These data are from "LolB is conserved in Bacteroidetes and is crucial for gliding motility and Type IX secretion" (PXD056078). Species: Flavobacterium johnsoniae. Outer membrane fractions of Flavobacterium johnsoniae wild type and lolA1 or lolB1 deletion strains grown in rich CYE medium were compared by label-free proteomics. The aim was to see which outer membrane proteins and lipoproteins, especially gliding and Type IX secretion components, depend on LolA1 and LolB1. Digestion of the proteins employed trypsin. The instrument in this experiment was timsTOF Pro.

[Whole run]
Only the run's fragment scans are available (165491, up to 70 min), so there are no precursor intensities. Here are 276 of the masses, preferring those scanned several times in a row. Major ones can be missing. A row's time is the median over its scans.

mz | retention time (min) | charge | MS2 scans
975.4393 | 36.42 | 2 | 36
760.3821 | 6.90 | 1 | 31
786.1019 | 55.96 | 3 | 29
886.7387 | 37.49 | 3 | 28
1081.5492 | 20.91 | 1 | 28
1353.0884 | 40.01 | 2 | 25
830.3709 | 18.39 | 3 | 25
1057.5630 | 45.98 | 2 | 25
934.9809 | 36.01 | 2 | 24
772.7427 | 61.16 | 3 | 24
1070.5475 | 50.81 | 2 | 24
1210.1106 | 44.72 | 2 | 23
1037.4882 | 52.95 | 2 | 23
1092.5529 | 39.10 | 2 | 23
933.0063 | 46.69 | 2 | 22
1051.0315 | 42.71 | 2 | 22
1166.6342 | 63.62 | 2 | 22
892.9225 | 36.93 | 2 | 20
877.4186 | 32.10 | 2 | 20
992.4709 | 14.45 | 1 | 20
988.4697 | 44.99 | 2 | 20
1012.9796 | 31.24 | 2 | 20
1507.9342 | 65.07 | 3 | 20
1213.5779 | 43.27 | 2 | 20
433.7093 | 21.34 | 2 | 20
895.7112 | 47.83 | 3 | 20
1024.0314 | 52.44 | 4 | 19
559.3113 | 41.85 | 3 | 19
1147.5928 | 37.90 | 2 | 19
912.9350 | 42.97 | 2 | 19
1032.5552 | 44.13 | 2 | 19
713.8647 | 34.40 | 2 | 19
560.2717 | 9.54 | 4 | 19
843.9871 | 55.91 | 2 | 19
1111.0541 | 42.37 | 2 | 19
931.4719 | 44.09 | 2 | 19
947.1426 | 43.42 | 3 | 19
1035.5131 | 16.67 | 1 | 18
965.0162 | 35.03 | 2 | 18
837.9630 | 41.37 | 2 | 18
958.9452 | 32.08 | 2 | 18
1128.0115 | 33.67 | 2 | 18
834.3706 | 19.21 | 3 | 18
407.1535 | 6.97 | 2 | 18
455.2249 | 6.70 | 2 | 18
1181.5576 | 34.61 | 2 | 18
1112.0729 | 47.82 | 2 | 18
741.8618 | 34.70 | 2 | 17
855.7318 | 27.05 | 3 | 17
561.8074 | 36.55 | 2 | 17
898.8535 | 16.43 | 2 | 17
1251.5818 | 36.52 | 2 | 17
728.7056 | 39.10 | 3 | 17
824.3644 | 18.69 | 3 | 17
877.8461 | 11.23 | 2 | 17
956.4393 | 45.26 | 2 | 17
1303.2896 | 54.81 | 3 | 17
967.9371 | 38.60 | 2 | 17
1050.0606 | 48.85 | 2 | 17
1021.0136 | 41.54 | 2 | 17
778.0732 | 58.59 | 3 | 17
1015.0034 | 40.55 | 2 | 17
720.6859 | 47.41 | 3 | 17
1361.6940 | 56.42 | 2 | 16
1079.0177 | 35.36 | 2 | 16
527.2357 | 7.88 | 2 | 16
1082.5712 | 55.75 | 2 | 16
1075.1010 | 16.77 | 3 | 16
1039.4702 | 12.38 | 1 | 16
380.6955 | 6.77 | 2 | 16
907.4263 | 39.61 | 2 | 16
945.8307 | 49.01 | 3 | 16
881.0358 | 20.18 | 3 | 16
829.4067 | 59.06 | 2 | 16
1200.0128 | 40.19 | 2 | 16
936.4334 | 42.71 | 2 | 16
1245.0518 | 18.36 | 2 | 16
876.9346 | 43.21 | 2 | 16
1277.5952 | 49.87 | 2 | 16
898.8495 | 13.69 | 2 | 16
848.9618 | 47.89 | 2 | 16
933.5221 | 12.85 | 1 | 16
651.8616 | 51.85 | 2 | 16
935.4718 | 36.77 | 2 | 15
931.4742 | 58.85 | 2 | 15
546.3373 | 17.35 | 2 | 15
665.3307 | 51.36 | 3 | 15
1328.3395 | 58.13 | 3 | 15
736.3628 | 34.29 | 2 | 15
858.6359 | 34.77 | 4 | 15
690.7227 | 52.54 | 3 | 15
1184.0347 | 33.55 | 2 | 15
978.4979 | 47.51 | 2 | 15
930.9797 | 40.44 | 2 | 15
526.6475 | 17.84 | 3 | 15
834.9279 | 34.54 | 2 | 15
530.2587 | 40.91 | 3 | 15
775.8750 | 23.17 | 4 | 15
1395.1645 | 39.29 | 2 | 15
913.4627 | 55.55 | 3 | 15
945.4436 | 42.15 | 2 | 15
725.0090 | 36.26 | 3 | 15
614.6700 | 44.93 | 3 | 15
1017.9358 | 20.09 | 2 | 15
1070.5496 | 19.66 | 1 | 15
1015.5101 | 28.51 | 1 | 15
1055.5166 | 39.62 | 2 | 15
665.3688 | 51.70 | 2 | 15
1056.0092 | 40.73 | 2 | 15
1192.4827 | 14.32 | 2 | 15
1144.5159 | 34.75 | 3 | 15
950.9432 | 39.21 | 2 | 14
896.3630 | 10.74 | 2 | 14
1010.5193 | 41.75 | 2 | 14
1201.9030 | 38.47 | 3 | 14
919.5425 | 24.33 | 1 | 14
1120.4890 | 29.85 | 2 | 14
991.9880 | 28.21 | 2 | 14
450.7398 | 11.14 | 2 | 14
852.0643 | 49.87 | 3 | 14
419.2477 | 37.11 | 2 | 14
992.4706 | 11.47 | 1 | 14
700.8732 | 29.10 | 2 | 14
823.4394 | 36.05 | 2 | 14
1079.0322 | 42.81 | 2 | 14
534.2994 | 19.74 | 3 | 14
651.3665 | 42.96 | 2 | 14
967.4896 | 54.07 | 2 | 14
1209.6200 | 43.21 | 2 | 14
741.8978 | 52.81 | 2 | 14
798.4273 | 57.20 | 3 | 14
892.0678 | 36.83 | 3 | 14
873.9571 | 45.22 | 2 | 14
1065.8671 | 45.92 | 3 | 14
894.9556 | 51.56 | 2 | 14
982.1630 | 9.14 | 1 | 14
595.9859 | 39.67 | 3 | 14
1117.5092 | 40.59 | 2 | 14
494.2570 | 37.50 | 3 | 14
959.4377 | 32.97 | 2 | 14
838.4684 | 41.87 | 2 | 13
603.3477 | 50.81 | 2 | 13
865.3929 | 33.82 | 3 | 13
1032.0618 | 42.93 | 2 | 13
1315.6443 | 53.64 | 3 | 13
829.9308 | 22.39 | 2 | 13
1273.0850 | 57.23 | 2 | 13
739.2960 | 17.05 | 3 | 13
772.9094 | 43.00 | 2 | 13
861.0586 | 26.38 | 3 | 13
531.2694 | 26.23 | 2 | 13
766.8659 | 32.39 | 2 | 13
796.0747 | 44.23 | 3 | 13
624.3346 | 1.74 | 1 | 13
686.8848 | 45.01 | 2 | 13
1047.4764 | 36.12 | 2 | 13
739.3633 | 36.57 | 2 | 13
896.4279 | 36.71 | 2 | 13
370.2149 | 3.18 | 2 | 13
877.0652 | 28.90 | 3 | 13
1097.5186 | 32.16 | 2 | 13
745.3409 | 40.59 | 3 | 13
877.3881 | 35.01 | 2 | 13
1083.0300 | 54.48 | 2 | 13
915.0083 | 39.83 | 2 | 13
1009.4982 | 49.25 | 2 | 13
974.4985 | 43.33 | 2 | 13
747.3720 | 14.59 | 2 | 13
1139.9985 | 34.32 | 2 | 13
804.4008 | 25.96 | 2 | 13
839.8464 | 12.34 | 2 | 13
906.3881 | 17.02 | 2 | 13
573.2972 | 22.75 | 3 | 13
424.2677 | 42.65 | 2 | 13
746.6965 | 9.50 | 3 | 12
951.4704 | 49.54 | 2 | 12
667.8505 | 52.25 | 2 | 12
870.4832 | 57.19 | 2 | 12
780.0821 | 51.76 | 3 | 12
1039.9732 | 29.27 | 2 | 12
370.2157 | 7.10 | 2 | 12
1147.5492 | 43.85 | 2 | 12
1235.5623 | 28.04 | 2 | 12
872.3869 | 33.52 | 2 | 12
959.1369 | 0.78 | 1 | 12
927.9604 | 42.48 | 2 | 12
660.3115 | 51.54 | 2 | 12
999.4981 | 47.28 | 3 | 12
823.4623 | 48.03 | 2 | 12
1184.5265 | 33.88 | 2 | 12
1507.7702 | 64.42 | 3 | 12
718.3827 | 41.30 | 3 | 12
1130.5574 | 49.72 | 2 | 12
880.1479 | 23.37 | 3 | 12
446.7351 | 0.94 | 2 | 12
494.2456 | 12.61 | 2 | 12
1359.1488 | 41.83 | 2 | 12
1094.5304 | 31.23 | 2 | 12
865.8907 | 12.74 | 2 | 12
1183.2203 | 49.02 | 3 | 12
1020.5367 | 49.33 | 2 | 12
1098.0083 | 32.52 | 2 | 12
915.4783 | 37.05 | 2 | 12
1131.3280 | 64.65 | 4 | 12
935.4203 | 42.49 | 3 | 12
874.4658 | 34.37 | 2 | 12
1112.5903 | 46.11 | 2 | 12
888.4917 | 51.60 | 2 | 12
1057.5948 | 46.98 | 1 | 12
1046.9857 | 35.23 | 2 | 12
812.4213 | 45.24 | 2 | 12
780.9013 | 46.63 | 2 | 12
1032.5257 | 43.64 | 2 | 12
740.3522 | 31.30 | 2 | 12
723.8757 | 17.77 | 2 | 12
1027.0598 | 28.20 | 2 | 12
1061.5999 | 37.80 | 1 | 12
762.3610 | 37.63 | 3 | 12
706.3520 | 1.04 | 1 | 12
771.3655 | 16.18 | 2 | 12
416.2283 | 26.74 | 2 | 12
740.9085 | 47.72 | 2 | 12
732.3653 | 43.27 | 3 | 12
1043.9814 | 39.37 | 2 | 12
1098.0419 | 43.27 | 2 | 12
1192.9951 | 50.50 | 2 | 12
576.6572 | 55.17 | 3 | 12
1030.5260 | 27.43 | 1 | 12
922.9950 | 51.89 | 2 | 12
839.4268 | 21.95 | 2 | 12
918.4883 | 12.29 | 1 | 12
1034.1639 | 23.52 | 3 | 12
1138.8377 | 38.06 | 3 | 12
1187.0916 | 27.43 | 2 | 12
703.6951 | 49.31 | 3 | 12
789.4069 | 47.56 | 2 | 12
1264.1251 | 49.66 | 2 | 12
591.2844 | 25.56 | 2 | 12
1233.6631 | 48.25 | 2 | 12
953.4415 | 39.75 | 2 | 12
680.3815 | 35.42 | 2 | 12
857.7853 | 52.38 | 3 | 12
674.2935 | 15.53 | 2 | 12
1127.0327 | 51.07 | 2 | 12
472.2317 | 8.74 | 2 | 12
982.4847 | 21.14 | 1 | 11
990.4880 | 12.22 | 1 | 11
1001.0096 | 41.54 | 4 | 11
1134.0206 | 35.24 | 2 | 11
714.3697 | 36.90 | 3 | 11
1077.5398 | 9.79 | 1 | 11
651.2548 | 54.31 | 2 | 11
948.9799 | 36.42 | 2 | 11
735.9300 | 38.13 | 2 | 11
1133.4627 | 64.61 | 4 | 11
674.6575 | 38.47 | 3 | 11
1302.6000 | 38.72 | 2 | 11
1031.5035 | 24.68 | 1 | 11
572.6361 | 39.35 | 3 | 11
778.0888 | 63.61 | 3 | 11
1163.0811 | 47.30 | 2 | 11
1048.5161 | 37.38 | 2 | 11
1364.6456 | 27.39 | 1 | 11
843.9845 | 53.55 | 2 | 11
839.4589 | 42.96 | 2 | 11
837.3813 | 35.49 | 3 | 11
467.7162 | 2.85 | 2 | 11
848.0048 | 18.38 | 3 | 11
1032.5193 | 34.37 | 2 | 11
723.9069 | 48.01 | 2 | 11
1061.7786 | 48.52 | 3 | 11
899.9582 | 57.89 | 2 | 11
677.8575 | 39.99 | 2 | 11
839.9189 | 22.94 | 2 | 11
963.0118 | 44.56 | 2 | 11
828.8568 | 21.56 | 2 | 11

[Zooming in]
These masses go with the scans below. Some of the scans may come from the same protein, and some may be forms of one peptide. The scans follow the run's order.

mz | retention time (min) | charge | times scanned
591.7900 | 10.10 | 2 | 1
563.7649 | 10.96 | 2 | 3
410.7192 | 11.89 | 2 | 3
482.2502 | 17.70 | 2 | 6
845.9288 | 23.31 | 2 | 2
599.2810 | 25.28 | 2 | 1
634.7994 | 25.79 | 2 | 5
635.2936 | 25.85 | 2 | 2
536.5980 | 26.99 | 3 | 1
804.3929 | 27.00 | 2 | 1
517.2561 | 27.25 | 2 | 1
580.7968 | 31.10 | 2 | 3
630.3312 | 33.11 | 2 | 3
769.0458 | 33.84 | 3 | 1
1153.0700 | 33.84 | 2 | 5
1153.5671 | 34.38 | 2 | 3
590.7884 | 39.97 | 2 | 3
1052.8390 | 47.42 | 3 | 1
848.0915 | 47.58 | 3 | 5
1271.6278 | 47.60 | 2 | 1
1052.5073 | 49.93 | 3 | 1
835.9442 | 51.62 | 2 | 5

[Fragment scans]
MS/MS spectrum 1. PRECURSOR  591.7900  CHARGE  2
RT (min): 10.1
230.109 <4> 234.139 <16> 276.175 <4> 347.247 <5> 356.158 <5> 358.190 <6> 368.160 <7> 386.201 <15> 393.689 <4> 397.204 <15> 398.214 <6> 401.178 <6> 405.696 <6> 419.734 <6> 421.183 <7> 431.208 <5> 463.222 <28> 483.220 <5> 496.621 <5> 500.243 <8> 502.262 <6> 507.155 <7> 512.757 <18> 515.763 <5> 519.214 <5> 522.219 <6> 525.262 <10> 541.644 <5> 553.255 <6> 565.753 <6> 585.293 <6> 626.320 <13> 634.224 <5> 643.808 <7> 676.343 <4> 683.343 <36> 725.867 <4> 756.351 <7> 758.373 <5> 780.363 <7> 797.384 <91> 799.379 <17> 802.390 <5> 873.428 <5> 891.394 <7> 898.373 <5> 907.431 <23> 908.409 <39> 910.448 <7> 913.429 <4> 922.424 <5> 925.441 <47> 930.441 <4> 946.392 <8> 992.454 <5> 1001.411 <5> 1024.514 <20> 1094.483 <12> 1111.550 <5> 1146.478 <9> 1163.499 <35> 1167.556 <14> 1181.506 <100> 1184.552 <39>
Assignment: ASVQNGTQYSK - firm
Protein: TonB-dependent siderophore receptor (Fjoh_4221, A5FC34)
Peak annotations:
ion	m/z
b4	386.201
y3	397.204
int QNGT	401.178
y8++	463.222
b5-NH3	483.220
b5	500.243
y9++	512.757
y4	525.262
y5	626.320
y6	683.343
y7-NH3	780.363
y7	797.384
y8-H2O	907.431
y8-NH3	908.409
y8	925.441
y9	1024.514
y10	1111.550

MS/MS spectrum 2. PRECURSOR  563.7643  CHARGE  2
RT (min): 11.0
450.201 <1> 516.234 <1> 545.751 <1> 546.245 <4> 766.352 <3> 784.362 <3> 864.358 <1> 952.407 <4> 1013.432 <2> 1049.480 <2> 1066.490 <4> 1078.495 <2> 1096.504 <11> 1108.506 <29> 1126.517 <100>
Assignment: unidentified

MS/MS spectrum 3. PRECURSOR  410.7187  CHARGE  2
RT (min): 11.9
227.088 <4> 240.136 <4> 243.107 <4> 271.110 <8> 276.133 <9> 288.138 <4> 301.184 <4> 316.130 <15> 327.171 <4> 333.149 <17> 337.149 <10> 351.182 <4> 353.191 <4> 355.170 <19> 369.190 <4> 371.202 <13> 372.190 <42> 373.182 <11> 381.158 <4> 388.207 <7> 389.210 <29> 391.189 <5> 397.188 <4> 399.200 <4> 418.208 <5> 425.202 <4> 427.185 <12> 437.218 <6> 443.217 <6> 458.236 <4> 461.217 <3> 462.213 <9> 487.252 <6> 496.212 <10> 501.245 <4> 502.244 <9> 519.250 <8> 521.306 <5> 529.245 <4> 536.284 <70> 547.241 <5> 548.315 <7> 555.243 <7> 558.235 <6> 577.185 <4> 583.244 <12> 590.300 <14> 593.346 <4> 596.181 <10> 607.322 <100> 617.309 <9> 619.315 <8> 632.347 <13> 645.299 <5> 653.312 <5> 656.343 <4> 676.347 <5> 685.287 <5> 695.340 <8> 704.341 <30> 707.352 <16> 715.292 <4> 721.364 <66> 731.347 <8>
Assignment: VNAFQNK - good
Protein: TonB-dependent siderophore receptor (Fjoh_4221, A5FC34)
Peak annotations:
ion	m/z
int QN	243.107
int FQ	276.133
y3-H2O	371.202
y3-NH3	372.190
y3	389.210
int NAFQ	461.217
y4-NH3	519.250
y4	536.284
y5-NH3	590.300
y5	607.322
y6-NH3	704.341
y6	721.364

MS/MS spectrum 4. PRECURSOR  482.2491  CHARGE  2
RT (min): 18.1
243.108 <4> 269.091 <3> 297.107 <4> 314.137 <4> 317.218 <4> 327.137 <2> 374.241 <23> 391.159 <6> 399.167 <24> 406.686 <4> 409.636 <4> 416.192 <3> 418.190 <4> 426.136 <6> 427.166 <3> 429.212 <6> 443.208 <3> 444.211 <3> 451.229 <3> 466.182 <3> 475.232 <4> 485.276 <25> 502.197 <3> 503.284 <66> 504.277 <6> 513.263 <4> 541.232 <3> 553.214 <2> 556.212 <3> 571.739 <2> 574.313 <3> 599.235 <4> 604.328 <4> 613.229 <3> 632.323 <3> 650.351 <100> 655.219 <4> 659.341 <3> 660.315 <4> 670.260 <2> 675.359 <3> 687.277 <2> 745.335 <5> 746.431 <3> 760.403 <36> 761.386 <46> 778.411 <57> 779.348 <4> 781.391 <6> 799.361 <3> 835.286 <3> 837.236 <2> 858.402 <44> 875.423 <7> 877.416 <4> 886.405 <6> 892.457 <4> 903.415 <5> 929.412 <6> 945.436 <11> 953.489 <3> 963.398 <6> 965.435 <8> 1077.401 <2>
Assignment: ANQFEGGIK - firm
Protein: TonB-dependent siderophore receptor (Fjoh_4221, A5FC34)
Peak annotations:
ion	m/z
int NQ	243.108
y3	317.218
y4	374.241
int FEGG	391.159
b4-H2O	443.208
y5-H2O	485.276
y5	503.284
y6	650.351
b7-NH3	687.277
y7-H2O	760.403
y7-NH3	761.386
y7	778.411
y8-NH3	875.423
y8	892.457

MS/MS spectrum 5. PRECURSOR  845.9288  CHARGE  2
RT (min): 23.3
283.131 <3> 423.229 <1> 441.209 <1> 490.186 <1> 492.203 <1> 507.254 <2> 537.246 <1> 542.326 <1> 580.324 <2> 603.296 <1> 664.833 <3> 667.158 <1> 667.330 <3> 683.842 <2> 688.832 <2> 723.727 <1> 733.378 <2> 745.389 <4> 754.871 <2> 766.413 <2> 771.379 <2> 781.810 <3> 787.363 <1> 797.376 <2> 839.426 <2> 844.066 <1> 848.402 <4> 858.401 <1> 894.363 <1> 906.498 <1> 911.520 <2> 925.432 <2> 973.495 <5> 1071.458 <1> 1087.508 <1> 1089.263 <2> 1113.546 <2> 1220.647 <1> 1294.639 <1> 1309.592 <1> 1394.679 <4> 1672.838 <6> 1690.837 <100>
Assignment: PSLPNASVQNGTQYSK - fair
Protein: TonB-dependent siderophore receptor (Fjoh_4221, A5FC34), if the peptide is right
Peak annotations:
ion	m/z
y4-H2O	507.254
b7	667.330
y13-NH3++	688.832
b8	766.413
y7	797.376
y8	925.432
b13	1294.639
precursor	1690.837

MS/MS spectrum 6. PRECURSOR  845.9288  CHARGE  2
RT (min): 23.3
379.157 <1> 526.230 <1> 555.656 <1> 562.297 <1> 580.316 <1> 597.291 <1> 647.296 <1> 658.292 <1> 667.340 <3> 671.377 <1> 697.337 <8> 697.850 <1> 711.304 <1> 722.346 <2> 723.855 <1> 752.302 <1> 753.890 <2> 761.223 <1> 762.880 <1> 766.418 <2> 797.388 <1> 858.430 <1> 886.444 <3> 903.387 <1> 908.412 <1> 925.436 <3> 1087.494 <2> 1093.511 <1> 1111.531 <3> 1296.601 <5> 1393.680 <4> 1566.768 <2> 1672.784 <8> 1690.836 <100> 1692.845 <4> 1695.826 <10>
Compared with scan 1, this peptide measures about 508.28 Da heavier. Shared peaks include scan 1's y7, y8 and y10.
Assignment: PSLPNASVQNGTQYSK - good
Protein: TonB-dependent siderophore receptor (Fjoh_4221, A5FC34)
Peak annotations:
ion	m/z
b6-H2O	562.297
b6	580.316
b7	667.340
y13++	697.337
y14++	753.890
b8	766.418
y7	797.388
y8-NH3	908.412
y8	925.436
y10-H2O	1093.511
y10	1111.531
y12	1296.601
y13	1393.680
precursor	1690.836

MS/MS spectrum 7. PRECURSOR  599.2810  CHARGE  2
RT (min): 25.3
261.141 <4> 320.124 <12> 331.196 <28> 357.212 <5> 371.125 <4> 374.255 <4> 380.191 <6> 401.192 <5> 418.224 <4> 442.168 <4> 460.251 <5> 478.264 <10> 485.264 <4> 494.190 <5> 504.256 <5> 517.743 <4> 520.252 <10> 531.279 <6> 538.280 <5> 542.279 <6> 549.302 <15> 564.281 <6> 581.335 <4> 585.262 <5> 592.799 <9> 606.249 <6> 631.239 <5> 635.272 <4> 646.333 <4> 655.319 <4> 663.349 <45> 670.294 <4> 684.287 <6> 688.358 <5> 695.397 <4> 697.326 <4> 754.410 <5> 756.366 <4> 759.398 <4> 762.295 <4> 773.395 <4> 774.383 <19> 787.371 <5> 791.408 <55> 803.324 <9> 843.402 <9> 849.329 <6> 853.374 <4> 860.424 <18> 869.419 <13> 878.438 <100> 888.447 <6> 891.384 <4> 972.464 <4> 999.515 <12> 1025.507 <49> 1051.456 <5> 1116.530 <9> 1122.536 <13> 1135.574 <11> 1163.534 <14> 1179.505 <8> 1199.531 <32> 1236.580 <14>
Assignment: GDFSQNAFSPK - firm
Protein: TonB-dependent siderophore receptor (Fjoh_4221, A5FC34)
Peak annotations:
ion	m/z
b3	320.124
y3	331.196
y4-H2O	460.251
y4	478.264
y9-H2O++	504.256
y5	549.302
b6-H2O	631.239
y6	663.349
y7-H2O	773.395
y7-NH3	774.383
y7	791.408
y8-H2O	860.424
y8	878.438
y9	1025.507
b10	1051.456
y10-H2O	1122.536

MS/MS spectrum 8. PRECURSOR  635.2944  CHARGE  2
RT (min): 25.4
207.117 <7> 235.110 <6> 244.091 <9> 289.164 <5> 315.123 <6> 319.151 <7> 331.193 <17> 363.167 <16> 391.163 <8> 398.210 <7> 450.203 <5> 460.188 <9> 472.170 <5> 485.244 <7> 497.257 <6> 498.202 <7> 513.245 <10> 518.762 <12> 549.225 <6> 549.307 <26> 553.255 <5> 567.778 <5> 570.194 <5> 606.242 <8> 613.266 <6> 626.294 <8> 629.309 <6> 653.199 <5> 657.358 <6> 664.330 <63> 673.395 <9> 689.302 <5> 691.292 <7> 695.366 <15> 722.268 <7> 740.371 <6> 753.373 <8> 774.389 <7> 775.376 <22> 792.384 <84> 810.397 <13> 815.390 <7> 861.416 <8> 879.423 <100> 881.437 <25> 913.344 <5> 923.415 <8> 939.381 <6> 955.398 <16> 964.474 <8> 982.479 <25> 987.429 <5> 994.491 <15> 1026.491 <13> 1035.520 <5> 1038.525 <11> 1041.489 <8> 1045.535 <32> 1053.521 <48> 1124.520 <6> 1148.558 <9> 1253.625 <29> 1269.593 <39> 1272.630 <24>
Assignment: AGDFSQN(+0.98)AFSPK - firm
Protein: TonB-dependent siderophore receptor (Fjoh_4221, A5FC34)
Peak annotations:
ion	m/z
b3	244.091
y3	331.193
a4	363.167
b4	391.163
b5-H2O	460.188
y5	549.307
b6	606.242
precursor-H2O++	626.294
y6	664.330
y7-H2O	774.389
y7-NH3	775.376
y7	792.384
y8-H2O	861.416
y8	879.423
b9	939.381
y9	1026.491

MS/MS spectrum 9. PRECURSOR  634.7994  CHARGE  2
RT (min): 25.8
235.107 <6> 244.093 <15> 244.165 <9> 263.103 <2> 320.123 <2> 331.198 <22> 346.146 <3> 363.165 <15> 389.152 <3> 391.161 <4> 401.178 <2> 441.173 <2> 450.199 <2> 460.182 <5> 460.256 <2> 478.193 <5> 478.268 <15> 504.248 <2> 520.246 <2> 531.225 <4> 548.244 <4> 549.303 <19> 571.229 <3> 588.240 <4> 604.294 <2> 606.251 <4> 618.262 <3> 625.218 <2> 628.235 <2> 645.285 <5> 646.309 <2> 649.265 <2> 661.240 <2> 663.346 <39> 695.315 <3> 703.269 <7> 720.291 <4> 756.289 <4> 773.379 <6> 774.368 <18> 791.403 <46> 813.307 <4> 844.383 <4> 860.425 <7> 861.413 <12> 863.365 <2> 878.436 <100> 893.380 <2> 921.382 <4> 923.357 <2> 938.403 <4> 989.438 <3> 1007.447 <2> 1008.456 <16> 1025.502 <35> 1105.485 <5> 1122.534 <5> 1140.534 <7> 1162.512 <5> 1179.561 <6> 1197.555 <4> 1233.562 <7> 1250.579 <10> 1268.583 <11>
Compared with scan 8, this peptide measures about 0.99 Da lighter. Recurring here: that scan's b3, b4, b6, y3 and y5. Shifted by that mass: that scan's b9 to 938.403, y6 to 663.346, y7 to 791.403, y8 to 878.436, y9 to 1025.502.
Assignment: AGDFSQNAFSPK - firm
Protein: TonB-dependent siderophore receptor (Fjoh_4221, A5FC34)
Peak annotations:
ion	m/z
int FS	235.107
b3	244.093
y2	244.165
int DF	263.103
int GDF	320.123
y3	331.198
a4	363.165
b4	391.161
int SQNA	401.178
a5	450.199
b5-H2O	460.182
y4-H2O	460.256
b5	478.193
y4	478.268
y9-H2O++	504.248
y5	549.303
b6-H2O	588.240
b6	606.251
y6	663.346
b7-NH3	703.269
b7	720.291
y7	791.403
y8-H2O	860.425
y8-NH3	861.413
y8	878.436
b9-NH3	921.382
b9	938.403
y9	1025.502
y10	1140.534
y11	1197.555
precursor	1268.583

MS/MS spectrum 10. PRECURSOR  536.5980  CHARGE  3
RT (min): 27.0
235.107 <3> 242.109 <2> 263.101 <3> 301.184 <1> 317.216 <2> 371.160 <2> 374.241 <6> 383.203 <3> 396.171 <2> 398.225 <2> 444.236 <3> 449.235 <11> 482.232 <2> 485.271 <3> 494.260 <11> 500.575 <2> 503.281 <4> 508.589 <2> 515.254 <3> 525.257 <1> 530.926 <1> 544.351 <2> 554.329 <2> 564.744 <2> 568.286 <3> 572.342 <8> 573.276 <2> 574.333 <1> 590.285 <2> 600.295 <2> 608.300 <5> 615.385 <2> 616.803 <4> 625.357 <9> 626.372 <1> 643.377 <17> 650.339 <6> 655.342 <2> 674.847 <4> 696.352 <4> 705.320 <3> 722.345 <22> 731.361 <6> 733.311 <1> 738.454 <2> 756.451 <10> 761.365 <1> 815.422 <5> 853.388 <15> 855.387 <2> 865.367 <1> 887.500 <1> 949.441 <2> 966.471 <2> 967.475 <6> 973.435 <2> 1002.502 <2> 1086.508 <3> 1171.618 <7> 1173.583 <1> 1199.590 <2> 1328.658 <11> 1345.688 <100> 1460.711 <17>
Against scan 4, this peptide measures about 644.29 Da heavier. Recurring here: that scan's y3, y4, y5 and y6.
Assignment: FDPERANQFEGGIK - good
Protein: TonB-dependent siderophore receptor (Fjoh_4221, A5FC34)
Peak annotations:
ion	m/z
a2	235.107
b2	263.101
y3	317.216
y4	374.241
int PER	383.203
y12+++	449.235
y5-H2O	485.271
y5	503.281
precursor-NH3+++	530.926
int PERAN	568.286
y6	650.339
b13-H2O++	722.345
y12-NH3	1328.658
y12	1345.688
y13	1460.711
Probable co-eluting peptide: AKTASLAIMNNPSYK (3+), giving b3 301.184, y4 494.260, b6 572.342, y5 608.300, b7 643.377, y7 853.388, b9 887.500, y8 966.471

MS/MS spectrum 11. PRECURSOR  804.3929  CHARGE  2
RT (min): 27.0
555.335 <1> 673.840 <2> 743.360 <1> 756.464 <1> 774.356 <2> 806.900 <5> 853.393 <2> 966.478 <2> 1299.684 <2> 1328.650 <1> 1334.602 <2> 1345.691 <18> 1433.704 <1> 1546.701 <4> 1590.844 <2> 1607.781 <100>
Assignment: FDPERANQFEGGIK - tentative
Protein: TonB-dependent siderophore receptor (Fjoh_4221, A5FC34), if the peptide is right
Peak annotations:
ion	m/z
y12-NH3	1328.650
y12	1345.691
precursor	1607.781

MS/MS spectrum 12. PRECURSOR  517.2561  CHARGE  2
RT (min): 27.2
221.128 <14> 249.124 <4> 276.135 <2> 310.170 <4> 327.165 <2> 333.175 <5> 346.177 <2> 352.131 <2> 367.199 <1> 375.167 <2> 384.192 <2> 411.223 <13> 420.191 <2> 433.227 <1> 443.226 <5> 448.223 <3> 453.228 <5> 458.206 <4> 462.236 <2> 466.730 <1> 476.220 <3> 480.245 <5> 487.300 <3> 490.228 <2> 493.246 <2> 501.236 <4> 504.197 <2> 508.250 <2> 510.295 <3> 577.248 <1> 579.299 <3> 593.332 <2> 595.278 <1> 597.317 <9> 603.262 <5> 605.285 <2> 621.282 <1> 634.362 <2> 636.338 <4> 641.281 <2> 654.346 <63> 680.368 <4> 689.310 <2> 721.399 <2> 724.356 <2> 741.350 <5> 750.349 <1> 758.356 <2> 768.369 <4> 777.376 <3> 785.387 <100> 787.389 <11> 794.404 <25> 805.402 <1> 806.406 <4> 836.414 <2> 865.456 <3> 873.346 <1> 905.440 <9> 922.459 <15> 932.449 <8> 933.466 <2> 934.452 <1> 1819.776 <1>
Assignment: TFMGSVTYK - firm
Protein: TonB-dependent siderophore receptor (Fjoh_4221, A5FC34)
Peak annotations:
ion	m/z
a2	221.128
b2	249.124
y2	310.170
int MGSV	375.167
y7-H2O++	384.192
y3	411.223
y8++	466.730
precursor-H2O++	508.250
y4	510.295
y5	597.317
b6-H2O	605.285
y6-H2O	636.338
y6	654.346
y7-NH3	768.369
y7	785.387
y8	932.449

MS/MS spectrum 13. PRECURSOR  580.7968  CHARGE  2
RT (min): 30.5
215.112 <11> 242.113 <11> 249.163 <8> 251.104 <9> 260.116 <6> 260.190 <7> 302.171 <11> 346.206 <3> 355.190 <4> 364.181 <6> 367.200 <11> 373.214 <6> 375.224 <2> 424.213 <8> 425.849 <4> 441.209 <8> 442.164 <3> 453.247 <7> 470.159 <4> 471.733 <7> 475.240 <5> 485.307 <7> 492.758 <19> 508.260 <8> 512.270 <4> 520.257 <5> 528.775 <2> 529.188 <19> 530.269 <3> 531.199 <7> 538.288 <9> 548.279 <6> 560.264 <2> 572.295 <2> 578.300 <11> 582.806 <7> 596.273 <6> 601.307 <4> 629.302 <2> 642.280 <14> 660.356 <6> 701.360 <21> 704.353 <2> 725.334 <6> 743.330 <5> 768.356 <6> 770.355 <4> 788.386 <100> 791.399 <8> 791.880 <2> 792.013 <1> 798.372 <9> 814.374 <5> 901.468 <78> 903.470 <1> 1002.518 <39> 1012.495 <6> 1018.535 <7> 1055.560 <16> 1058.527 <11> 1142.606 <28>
Assignment: SATLSYYDIK - firm
Protein: TonB-dependent siderophore receptor (Fjoh_4221, A5FC34)
Peak annotations:
ion	m/z
b3-H2O	242.113
int SY	251.104
int TLS	302.171
b4	373.214
y3	375.224
int YYD	442.164
y8-H2O++	492.758
y9-NH3++	528.775
y4	538.288
y5	701.360
b7-H2O	768.356
y6	788.386
y7	901.468
y8	1002.518

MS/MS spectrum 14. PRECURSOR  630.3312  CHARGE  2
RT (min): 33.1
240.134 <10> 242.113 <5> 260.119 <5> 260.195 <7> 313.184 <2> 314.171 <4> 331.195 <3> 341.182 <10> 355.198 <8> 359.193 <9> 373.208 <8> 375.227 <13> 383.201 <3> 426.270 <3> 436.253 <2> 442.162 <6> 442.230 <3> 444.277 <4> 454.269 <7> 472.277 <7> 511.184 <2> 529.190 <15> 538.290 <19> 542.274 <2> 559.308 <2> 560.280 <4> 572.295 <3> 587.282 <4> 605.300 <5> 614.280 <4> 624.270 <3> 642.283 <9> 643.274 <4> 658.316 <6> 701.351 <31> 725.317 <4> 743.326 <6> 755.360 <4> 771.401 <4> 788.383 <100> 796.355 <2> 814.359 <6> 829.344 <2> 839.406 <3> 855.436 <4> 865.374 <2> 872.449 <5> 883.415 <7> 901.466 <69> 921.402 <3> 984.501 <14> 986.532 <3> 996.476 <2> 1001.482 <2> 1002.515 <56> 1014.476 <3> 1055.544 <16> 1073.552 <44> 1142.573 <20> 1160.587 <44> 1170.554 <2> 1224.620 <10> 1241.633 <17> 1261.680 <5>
Against scan 13, this peptide measures about 99.07 Da heavier. Recurring here: scan 13's y3, y4, y5, y6, y7 and y8. Moved by the same mass: scan 13's b4 to 472.277 (b5 here).
Assignment: VSATLSYYDIK - firm
Protein: TonB-dependent siderophore receptor (Fjoh_4221, A5FC34)
Peak annotations:
ion	m/z
b3-H2O	240.134
y2	260.195
a4	331.195
b4-H2O	341.182
b4	359.193
int SATL	373.208
y3	375.227
int YYD	442.162
y7-H2O++	442.230
b5-H2O	454.269
b5	472.277
int SYYD	529.190
y4	538.290
b6	559.308
y5	701.351
y6	788.383
y7	901.466
y8-H2O	984.501
y8	1002.515
y9-H2O	1055.544
y9	1073.552
y10-H2O	1142.573
y10	1160.587

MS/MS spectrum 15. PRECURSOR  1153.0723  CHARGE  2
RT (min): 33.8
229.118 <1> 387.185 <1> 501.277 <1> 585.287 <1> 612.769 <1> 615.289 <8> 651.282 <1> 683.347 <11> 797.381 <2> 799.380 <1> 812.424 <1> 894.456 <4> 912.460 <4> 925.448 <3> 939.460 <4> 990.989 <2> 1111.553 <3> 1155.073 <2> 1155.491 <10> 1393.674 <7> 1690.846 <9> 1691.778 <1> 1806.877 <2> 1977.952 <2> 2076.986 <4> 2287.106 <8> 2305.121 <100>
Relative to scan 6, this peptide measures about 614.29 Da heavier. Shared peaks include that scan's y7, y8, y10 and y13.
Assignment: DIVTADPSLPNASVQNGTQYSK - good
Protein: TonB-dependent siderophore receptor (Fjoh_4221, A5FC34)
Peak annotations:
ion	m/z
b2	229.118
int VTAD	387.185
b6	615.289
y6	683.347
y7	797.381
b8	799.380
b9-H2O	894.456
b9	912.460
y8	925.448
y10	1111.553
y13	1393.674
y16	1690.846
y19	1977.952
y20	2076.986
precursor	2305.121

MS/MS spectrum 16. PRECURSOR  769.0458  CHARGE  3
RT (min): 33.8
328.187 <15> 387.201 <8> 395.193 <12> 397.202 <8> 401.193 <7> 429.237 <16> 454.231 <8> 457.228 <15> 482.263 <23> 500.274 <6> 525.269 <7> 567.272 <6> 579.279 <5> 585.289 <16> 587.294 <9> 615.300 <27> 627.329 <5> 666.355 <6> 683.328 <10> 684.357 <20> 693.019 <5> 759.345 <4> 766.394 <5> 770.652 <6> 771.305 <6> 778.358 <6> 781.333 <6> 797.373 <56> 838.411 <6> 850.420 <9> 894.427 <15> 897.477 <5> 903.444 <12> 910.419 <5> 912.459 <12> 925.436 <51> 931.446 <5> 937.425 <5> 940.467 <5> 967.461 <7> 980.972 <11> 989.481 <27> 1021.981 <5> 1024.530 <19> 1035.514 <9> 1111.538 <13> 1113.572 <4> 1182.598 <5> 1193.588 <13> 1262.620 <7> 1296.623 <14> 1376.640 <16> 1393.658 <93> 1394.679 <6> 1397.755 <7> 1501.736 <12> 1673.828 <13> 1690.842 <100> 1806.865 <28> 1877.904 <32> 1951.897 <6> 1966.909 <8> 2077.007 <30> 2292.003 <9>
Same neutral mass as scan 15, in a different charge state and at about the same time. The peaks in common include that scan's b6, b9, y7, y8, y10, y13, y16 and y20.
Assignment: DIVTADPSLPNASVQNGTQYSK - firm
Protein: TonB-dependent siderophore receptor (Fjoh_4221, A5FC34)
Peak annotations:
ion	m/z
b3	328.187
y3	397.202
b4	429.237
b5-H2O	482.263
b5	500.274
y4	525.269
b6	615.300
y6	683.328
y7	797.373
y17-H2O++	894.427
y17++	903.444
b9	912.459
y8	925.436
y19-NH3++	980.972
y19++	989.481
y10	1111.538
y11	1182.598
y12	1296.623
y13-NH3	1376.640
y13	1393.658
y16-NH3	1673.828
y16	1690.842
y20	2077.007

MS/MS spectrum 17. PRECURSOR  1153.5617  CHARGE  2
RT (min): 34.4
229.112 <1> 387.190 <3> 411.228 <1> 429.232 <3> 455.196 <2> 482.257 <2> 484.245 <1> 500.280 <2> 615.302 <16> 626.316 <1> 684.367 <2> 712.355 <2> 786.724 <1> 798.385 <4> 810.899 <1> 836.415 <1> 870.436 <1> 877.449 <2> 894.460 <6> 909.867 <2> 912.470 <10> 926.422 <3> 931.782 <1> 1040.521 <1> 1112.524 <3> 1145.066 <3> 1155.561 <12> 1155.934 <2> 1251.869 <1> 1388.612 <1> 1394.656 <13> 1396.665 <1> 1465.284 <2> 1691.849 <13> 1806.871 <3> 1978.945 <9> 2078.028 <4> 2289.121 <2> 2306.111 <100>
Relative to scan 15, this peptide measures about 0.98 Da heavier. Shared peaks include that scan's b6 and b9. Shifted by that mass: that scan's y8 to 926.422, y10 to 1112.524, y13 to 1394.656, y16 to 1691.849, y19 to 1978.945.
Assignment: DIVTADPSLPNASVQN(+0.98)GTQYSK - fair; alternatively DIVTADPSLPNASVQ(+0.98)NGTQYSK - speculative
Protein: TonB-dependent siderophore receptor (Fjoh_4221, A5FC34)
Peak annotations, taking the likeliest candidate:
ion	m/z
int VTAD	387.190
b4-H2O	411.228
b4	429.232
b5-H2O	482.257
b5	500.280
b6	615.302
y5	626.316
b7	712.355
b9-H2O	894.460
b9	912.470
y8	926.422
y10	1112.524
precursor-NH3++	1145.066
y13	1394.656
y16	1691.849
y17	1806.871
y19	1978.945
y20	2078.028

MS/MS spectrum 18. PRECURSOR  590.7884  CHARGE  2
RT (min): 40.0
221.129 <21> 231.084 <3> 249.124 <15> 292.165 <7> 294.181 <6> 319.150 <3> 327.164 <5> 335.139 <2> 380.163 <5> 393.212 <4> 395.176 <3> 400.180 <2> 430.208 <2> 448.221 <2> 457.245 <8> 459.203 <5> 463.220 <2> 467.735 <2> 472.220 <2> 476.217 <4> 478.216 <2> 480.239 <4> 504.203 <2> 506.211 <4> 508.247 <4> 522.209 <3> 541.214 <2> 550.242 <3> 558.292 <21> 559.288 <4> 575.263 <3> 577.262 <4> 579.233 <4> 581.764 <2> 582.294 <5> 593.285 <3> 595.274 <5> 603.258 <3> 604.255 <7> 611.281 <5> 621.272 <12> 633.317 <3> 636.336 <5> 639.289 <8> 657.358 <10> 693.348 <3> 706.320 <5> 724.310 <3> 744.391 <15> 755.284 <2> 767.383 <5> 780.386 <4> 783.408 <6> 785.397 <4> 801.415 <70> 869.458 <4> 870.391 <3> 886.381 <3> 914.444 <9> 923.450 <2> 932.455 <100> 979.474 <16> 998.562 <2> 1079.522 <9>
Against scan 12, this peptide measures about 147.06 Da heavier. The peaks in common include that scan's b2. Moved by the same mass: scan 12's y2 to 457.245 (y3 here), y3 to 558.292 (y4 here), y4 to 657.358 (y5 here), y5 to 744.391 (y6 here), y6 to 801.415 (y7 here).
Assignment: TFMGSVTYKF - firm
Protein: TonB-dependent siderophore receptor (Fjoh_4221, A5FC34)
Peak annotations:
ion	m/z
a2	221.129
b2	249.124
int YK	292.165
y2	294.181
b3	380.163
int TYK	393.212
y3	457.245
b5-H2O	506.211
b9++	508.247
y4	558.292
y5	657.358
b7-H2O	706.320
y6	744.391
y7-H2O	783.408
y7	801.415
y8-H2O	914.444
y8	932.455
y9	1079.522

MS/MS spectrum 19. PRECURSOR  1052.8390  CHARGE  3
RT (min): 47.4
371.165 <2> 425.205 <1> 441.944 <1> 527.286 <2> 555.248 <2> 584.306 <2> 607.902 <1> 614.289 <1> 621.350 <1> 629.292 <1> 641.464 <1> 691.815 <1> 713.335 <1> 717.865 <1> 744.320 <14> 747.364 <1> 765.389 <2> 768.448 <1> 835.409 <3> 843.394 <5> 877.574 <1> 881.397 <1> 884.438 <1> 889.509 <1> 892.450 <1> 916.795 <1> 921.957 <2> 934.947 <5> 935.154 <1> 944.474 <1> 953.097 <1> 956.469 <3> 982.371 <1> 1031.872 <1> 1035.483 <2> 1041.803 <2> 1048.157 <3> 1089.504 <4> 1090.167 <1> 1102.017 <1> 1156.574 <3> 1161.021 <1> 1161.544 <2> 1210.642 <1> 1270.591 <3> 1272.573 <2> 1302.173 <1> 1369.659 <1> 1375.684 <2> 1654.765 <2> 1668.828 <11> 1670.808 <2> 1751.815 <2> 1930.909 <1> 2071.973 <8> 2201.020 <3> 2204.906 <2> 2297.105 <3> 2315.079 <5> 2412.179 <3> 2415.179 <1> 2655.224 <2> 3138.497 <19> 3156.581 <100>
Assignment: IGYTGTTAAYNNFNPTTVNAELVN(+0.98)GFDYK - good
Protein: TonB-dependent siderophore receptor (Fjoh_4221, A5FC34)
Peak annotations:
ion	m/z
y3	425.205
y4-NH3	555.248
int PTTVNA	584.306
y5	629.292
y6	744.320
b8-H2O	747.364
b8	765.389
y7	843.394
y8	956.469
y10	1156.574
y20++	1161.021
y11	1270.591
y12	1369.659
y15	1668.828
b20	2071.973
b21	2201.020
b22-NH3	2297.105

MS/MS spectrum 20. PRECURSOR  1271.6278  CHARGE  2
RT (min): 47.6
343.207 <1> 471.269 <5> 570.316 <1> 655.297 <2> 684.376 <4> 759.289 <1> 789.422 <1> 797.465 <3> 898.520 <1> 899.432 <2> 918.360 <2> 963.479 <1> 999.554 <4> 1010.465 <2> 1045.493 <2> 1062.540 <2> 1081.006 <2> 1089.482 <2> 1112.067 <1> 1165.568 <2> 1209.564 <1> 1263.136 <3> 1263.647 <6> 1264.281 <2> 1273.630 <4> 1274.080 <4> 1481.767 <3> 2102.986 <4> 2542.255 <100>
Assignment: VNNLTDELYFNGYTTINVQAPR - good
Protein: TonB-dependent siderophore receptor (Fjoh_4221, A5FC34)
Peak annotations:
ion	m/z
y3	343.207
y4	471.269
y6	684.376
y7	797.465
y8	898.520
b8	899.432
y9	999.554
b9-NH3	1045.493
b10	1209.564
precursor-NH3++	1263.136
precursor-NH3++ 13C	1263.647
precursor	2542.255

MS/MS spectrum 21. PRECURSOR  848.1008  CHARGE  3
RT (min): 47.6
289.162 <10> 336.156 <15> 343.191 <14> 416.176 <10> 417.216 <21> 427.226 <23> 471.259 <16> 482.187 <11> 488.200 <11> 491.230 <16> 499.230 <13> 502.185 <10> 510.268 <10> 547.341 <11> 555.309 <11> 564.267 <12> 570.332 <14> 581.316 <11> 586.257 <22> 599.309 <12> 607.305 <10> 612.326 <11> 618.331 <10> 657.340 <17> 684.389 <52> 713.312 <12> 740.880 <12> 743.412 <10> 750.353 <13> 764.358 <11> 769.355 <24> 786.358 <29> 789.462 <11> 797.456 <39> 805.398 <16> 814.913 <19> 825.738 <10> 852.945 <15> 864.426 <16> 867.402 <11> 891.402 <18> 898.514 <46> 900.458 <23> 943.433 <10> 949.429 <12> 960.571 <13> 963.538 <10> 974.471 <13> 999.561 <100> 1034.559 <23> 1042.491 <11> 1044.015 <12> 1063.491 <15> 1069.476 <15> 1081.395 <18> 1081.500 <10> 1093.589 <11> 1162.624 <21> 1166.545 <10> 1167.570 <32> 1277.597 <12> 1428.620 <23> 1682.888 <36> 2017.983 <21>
The same neutral mass as scan 20, in a different charge state and at about the same time. Shared peaks include that scan's y4, y6, y7, y8 and y9.
Assignment: VNNLTDELYFNGYTTINVQAPR - good
Protein: TonB-dependent siderophore receptor (Fjoh_4221, A5FC34)
Peak annotations:
ion	m/z
y4	471.259
y5	570.332
y6	684.389
y13++	740.880
b7	786.358
y7	797.456
y8	898.514
y9	999.561
y18-H2O++	1042.491
y10	1162.624

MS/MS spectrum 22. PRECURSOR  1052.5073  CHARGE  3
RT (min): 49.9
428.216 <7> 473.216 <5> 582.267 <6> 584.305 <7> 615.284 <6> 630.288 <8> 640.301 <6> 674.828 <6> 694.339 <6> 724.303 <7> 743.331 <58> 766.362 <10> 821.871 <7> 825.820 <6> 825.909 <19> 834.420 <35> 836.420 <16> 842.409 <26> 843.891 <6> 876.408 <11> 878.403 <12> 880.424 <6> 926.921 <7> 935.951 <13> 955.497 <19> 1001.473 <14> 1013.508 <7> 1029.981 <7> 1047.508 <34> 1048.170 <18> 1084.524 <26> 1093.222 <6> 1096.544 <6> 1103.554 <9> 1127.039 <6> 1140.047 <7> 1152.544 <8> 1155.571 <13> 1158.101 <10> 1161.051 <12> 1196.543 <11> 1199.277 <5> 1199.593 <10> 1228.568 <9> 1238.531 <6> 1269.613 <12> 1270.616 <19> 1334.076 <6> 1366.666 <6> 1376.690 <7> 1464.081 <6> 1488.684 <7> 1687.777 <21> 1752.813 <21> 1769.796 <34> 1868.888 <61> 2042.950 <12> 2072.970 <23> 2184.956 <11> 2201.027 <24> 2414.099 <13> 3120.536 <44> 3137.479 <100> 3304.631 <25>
Relative to scan 19, the neutral mass is about 1.00 Da lighter. Shared peaks include that scan's b21. Shifted by that mass: scan 19's y6 to 743.331, y7 to 842.409, y10 to 1155.571, y11 to 1269.613.
Assignment: IGYTGTTAAYNNFNPTTVNAELVNGFDYK - good
Protein: TonB-dependent siderophore receptor (Fjoh_4221, A5FC34)
Peak annotations:
ion	m/z
int NAEL	428.216
int NFNP	473.216
int PTTVNA	584.305
b7	694.339
y6	743.331
y15-NH3++	825.909
y15++	834.420
b9	836.420
y7	842.409
y8	955.497
y9	1084.524
y10	1155.571
y11	1269.613
b14	1488.684
b17-H2O	1769.796
b18-H2O	1868.888
y18	2042.950
b21	2201.027

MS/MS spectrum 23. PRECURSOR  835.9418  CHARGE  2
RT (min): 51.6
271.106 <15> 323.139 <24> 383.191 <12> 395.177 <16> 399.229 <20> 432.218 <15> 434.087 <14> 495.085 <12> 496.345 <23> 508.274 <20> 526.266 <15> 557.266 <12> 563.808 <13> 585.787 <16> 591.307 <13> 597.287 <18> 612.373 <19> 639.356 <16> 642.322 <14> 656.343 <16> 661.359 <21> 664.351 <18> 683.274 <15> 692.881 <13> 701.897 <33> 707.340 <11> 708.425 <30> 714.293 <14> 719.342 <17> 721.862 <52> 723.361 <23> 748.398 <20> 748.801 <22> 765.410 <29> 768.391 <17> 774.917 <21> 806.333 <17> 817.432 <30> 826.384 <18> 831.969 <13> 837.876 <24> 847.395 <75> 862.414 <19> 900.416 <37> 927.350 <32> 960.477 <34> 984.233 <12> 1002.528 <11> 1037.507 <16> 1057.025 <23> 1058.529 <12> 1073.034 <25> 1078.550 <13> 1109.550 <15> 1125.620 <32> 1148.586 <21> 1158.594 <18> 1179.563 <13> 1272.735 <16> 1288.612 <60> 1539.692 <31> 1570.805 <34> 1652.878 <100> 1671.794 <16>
Assignment: unidentified

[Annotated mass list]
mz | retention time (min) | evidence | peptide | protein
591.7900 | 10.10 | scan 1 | ASVQNGTQYSK | TonB-dependent siderophore receptor (A5FC34)
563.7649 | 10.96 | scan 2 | unknown | -
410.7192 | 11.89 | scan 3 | VNAFQNK | TonB-dependent siderophore receptor (A5FC34)
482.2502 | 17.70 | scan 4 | ANQFEGGIK | TonB-dependent siderophore receptor (A5FC34)
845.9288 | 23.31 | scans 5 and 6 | PSLPNASVQNGTQYSK | TonB-dependent siderophore receptor (A5FC34)
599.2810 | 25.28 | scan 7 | GDFSQNAFSPK | TonB-dependent siderophore receptor (A5FC34)
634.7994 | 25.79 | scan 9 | AGDFSQNAFSPK | TonB-dependent siderophore receptor (A5FC34)
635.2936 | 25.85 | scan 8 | AGDFSQN(+0.98)AFSPK | TonB-dependent siderophore receptor (A5FC34)
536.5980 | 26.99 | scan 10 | FDPERANQFEGGIK | TonB-dependent siderophore receptor (A5FC34)
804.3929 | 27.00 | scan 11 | FDPERANQFEGGIK (uncertain) | TonB-dependent siderophore receptor (A5FC34), if the peptide is right
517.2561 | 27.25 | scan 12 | TFMGSVTYK | TonB-dependent siderophore receptor (A5FC34)
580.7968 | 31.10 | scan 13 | SATLSYYDIK | TonB-dependent siderophore receptor (A5FC34)
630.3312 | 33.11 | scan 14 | VSATLSYYDIK | TonB-dependent siderophore receptor (A5FC34)
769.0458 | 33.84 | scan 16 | DIVTADPSLPNASVQNGTQYSK | TonB-dependent siderophore receptor (A5FC34)
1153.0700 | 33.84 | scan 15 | DIVTADPSLPNASVQNGTQYSK | TonB-dependent siderophore receptor (A5FC34)
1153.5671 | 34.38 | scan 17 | DIVTADPSLPNASVQN(+0.98)GTQYSK (site uncertain) | TonB-dependent siderophore receptor (A5FC34)
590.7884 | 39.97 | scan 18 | TFMGSVTYKF | TonB-dependent siderophore receptor (A5FC34)
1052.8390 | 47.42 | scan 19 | IGYTGTTAAYNNFNPTTVNAELVN(+0.98)GFDYK | TonB-dependent siderophore receptor (A5FC34)
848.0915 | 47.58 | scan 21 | VNNLTDELYFNGYTTINVQAPR | TonB-dependent siderophore receptor (A5FC34)
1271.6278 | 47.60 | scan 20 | VNNLTDELYFNGYTTINVQAPR | TonB-dependent siderophore receptor (A5FC34)
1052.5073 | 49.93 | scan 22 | IGYTGTTAAYNNFNPTTVNAELVNGFDYK | TonB-dependent siderophore receptor (A5FC34)
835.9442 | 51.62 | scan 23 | unknown | -

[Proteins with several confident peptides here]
- Scans 1, 3, 4, 6, 7, 8, 9, 10, 12, 13, 14, 15, 16, 17, 18, 19, 20, 21 and 22: 14 peptides of TonB-dependent siderophore receptor (Fjoh_4221, A5FC34). These scans cover residues 478-506, 553-564, 605-636, 639-660 and 764-795 of its 795 residues. Scans 5 and 11 may belong here too.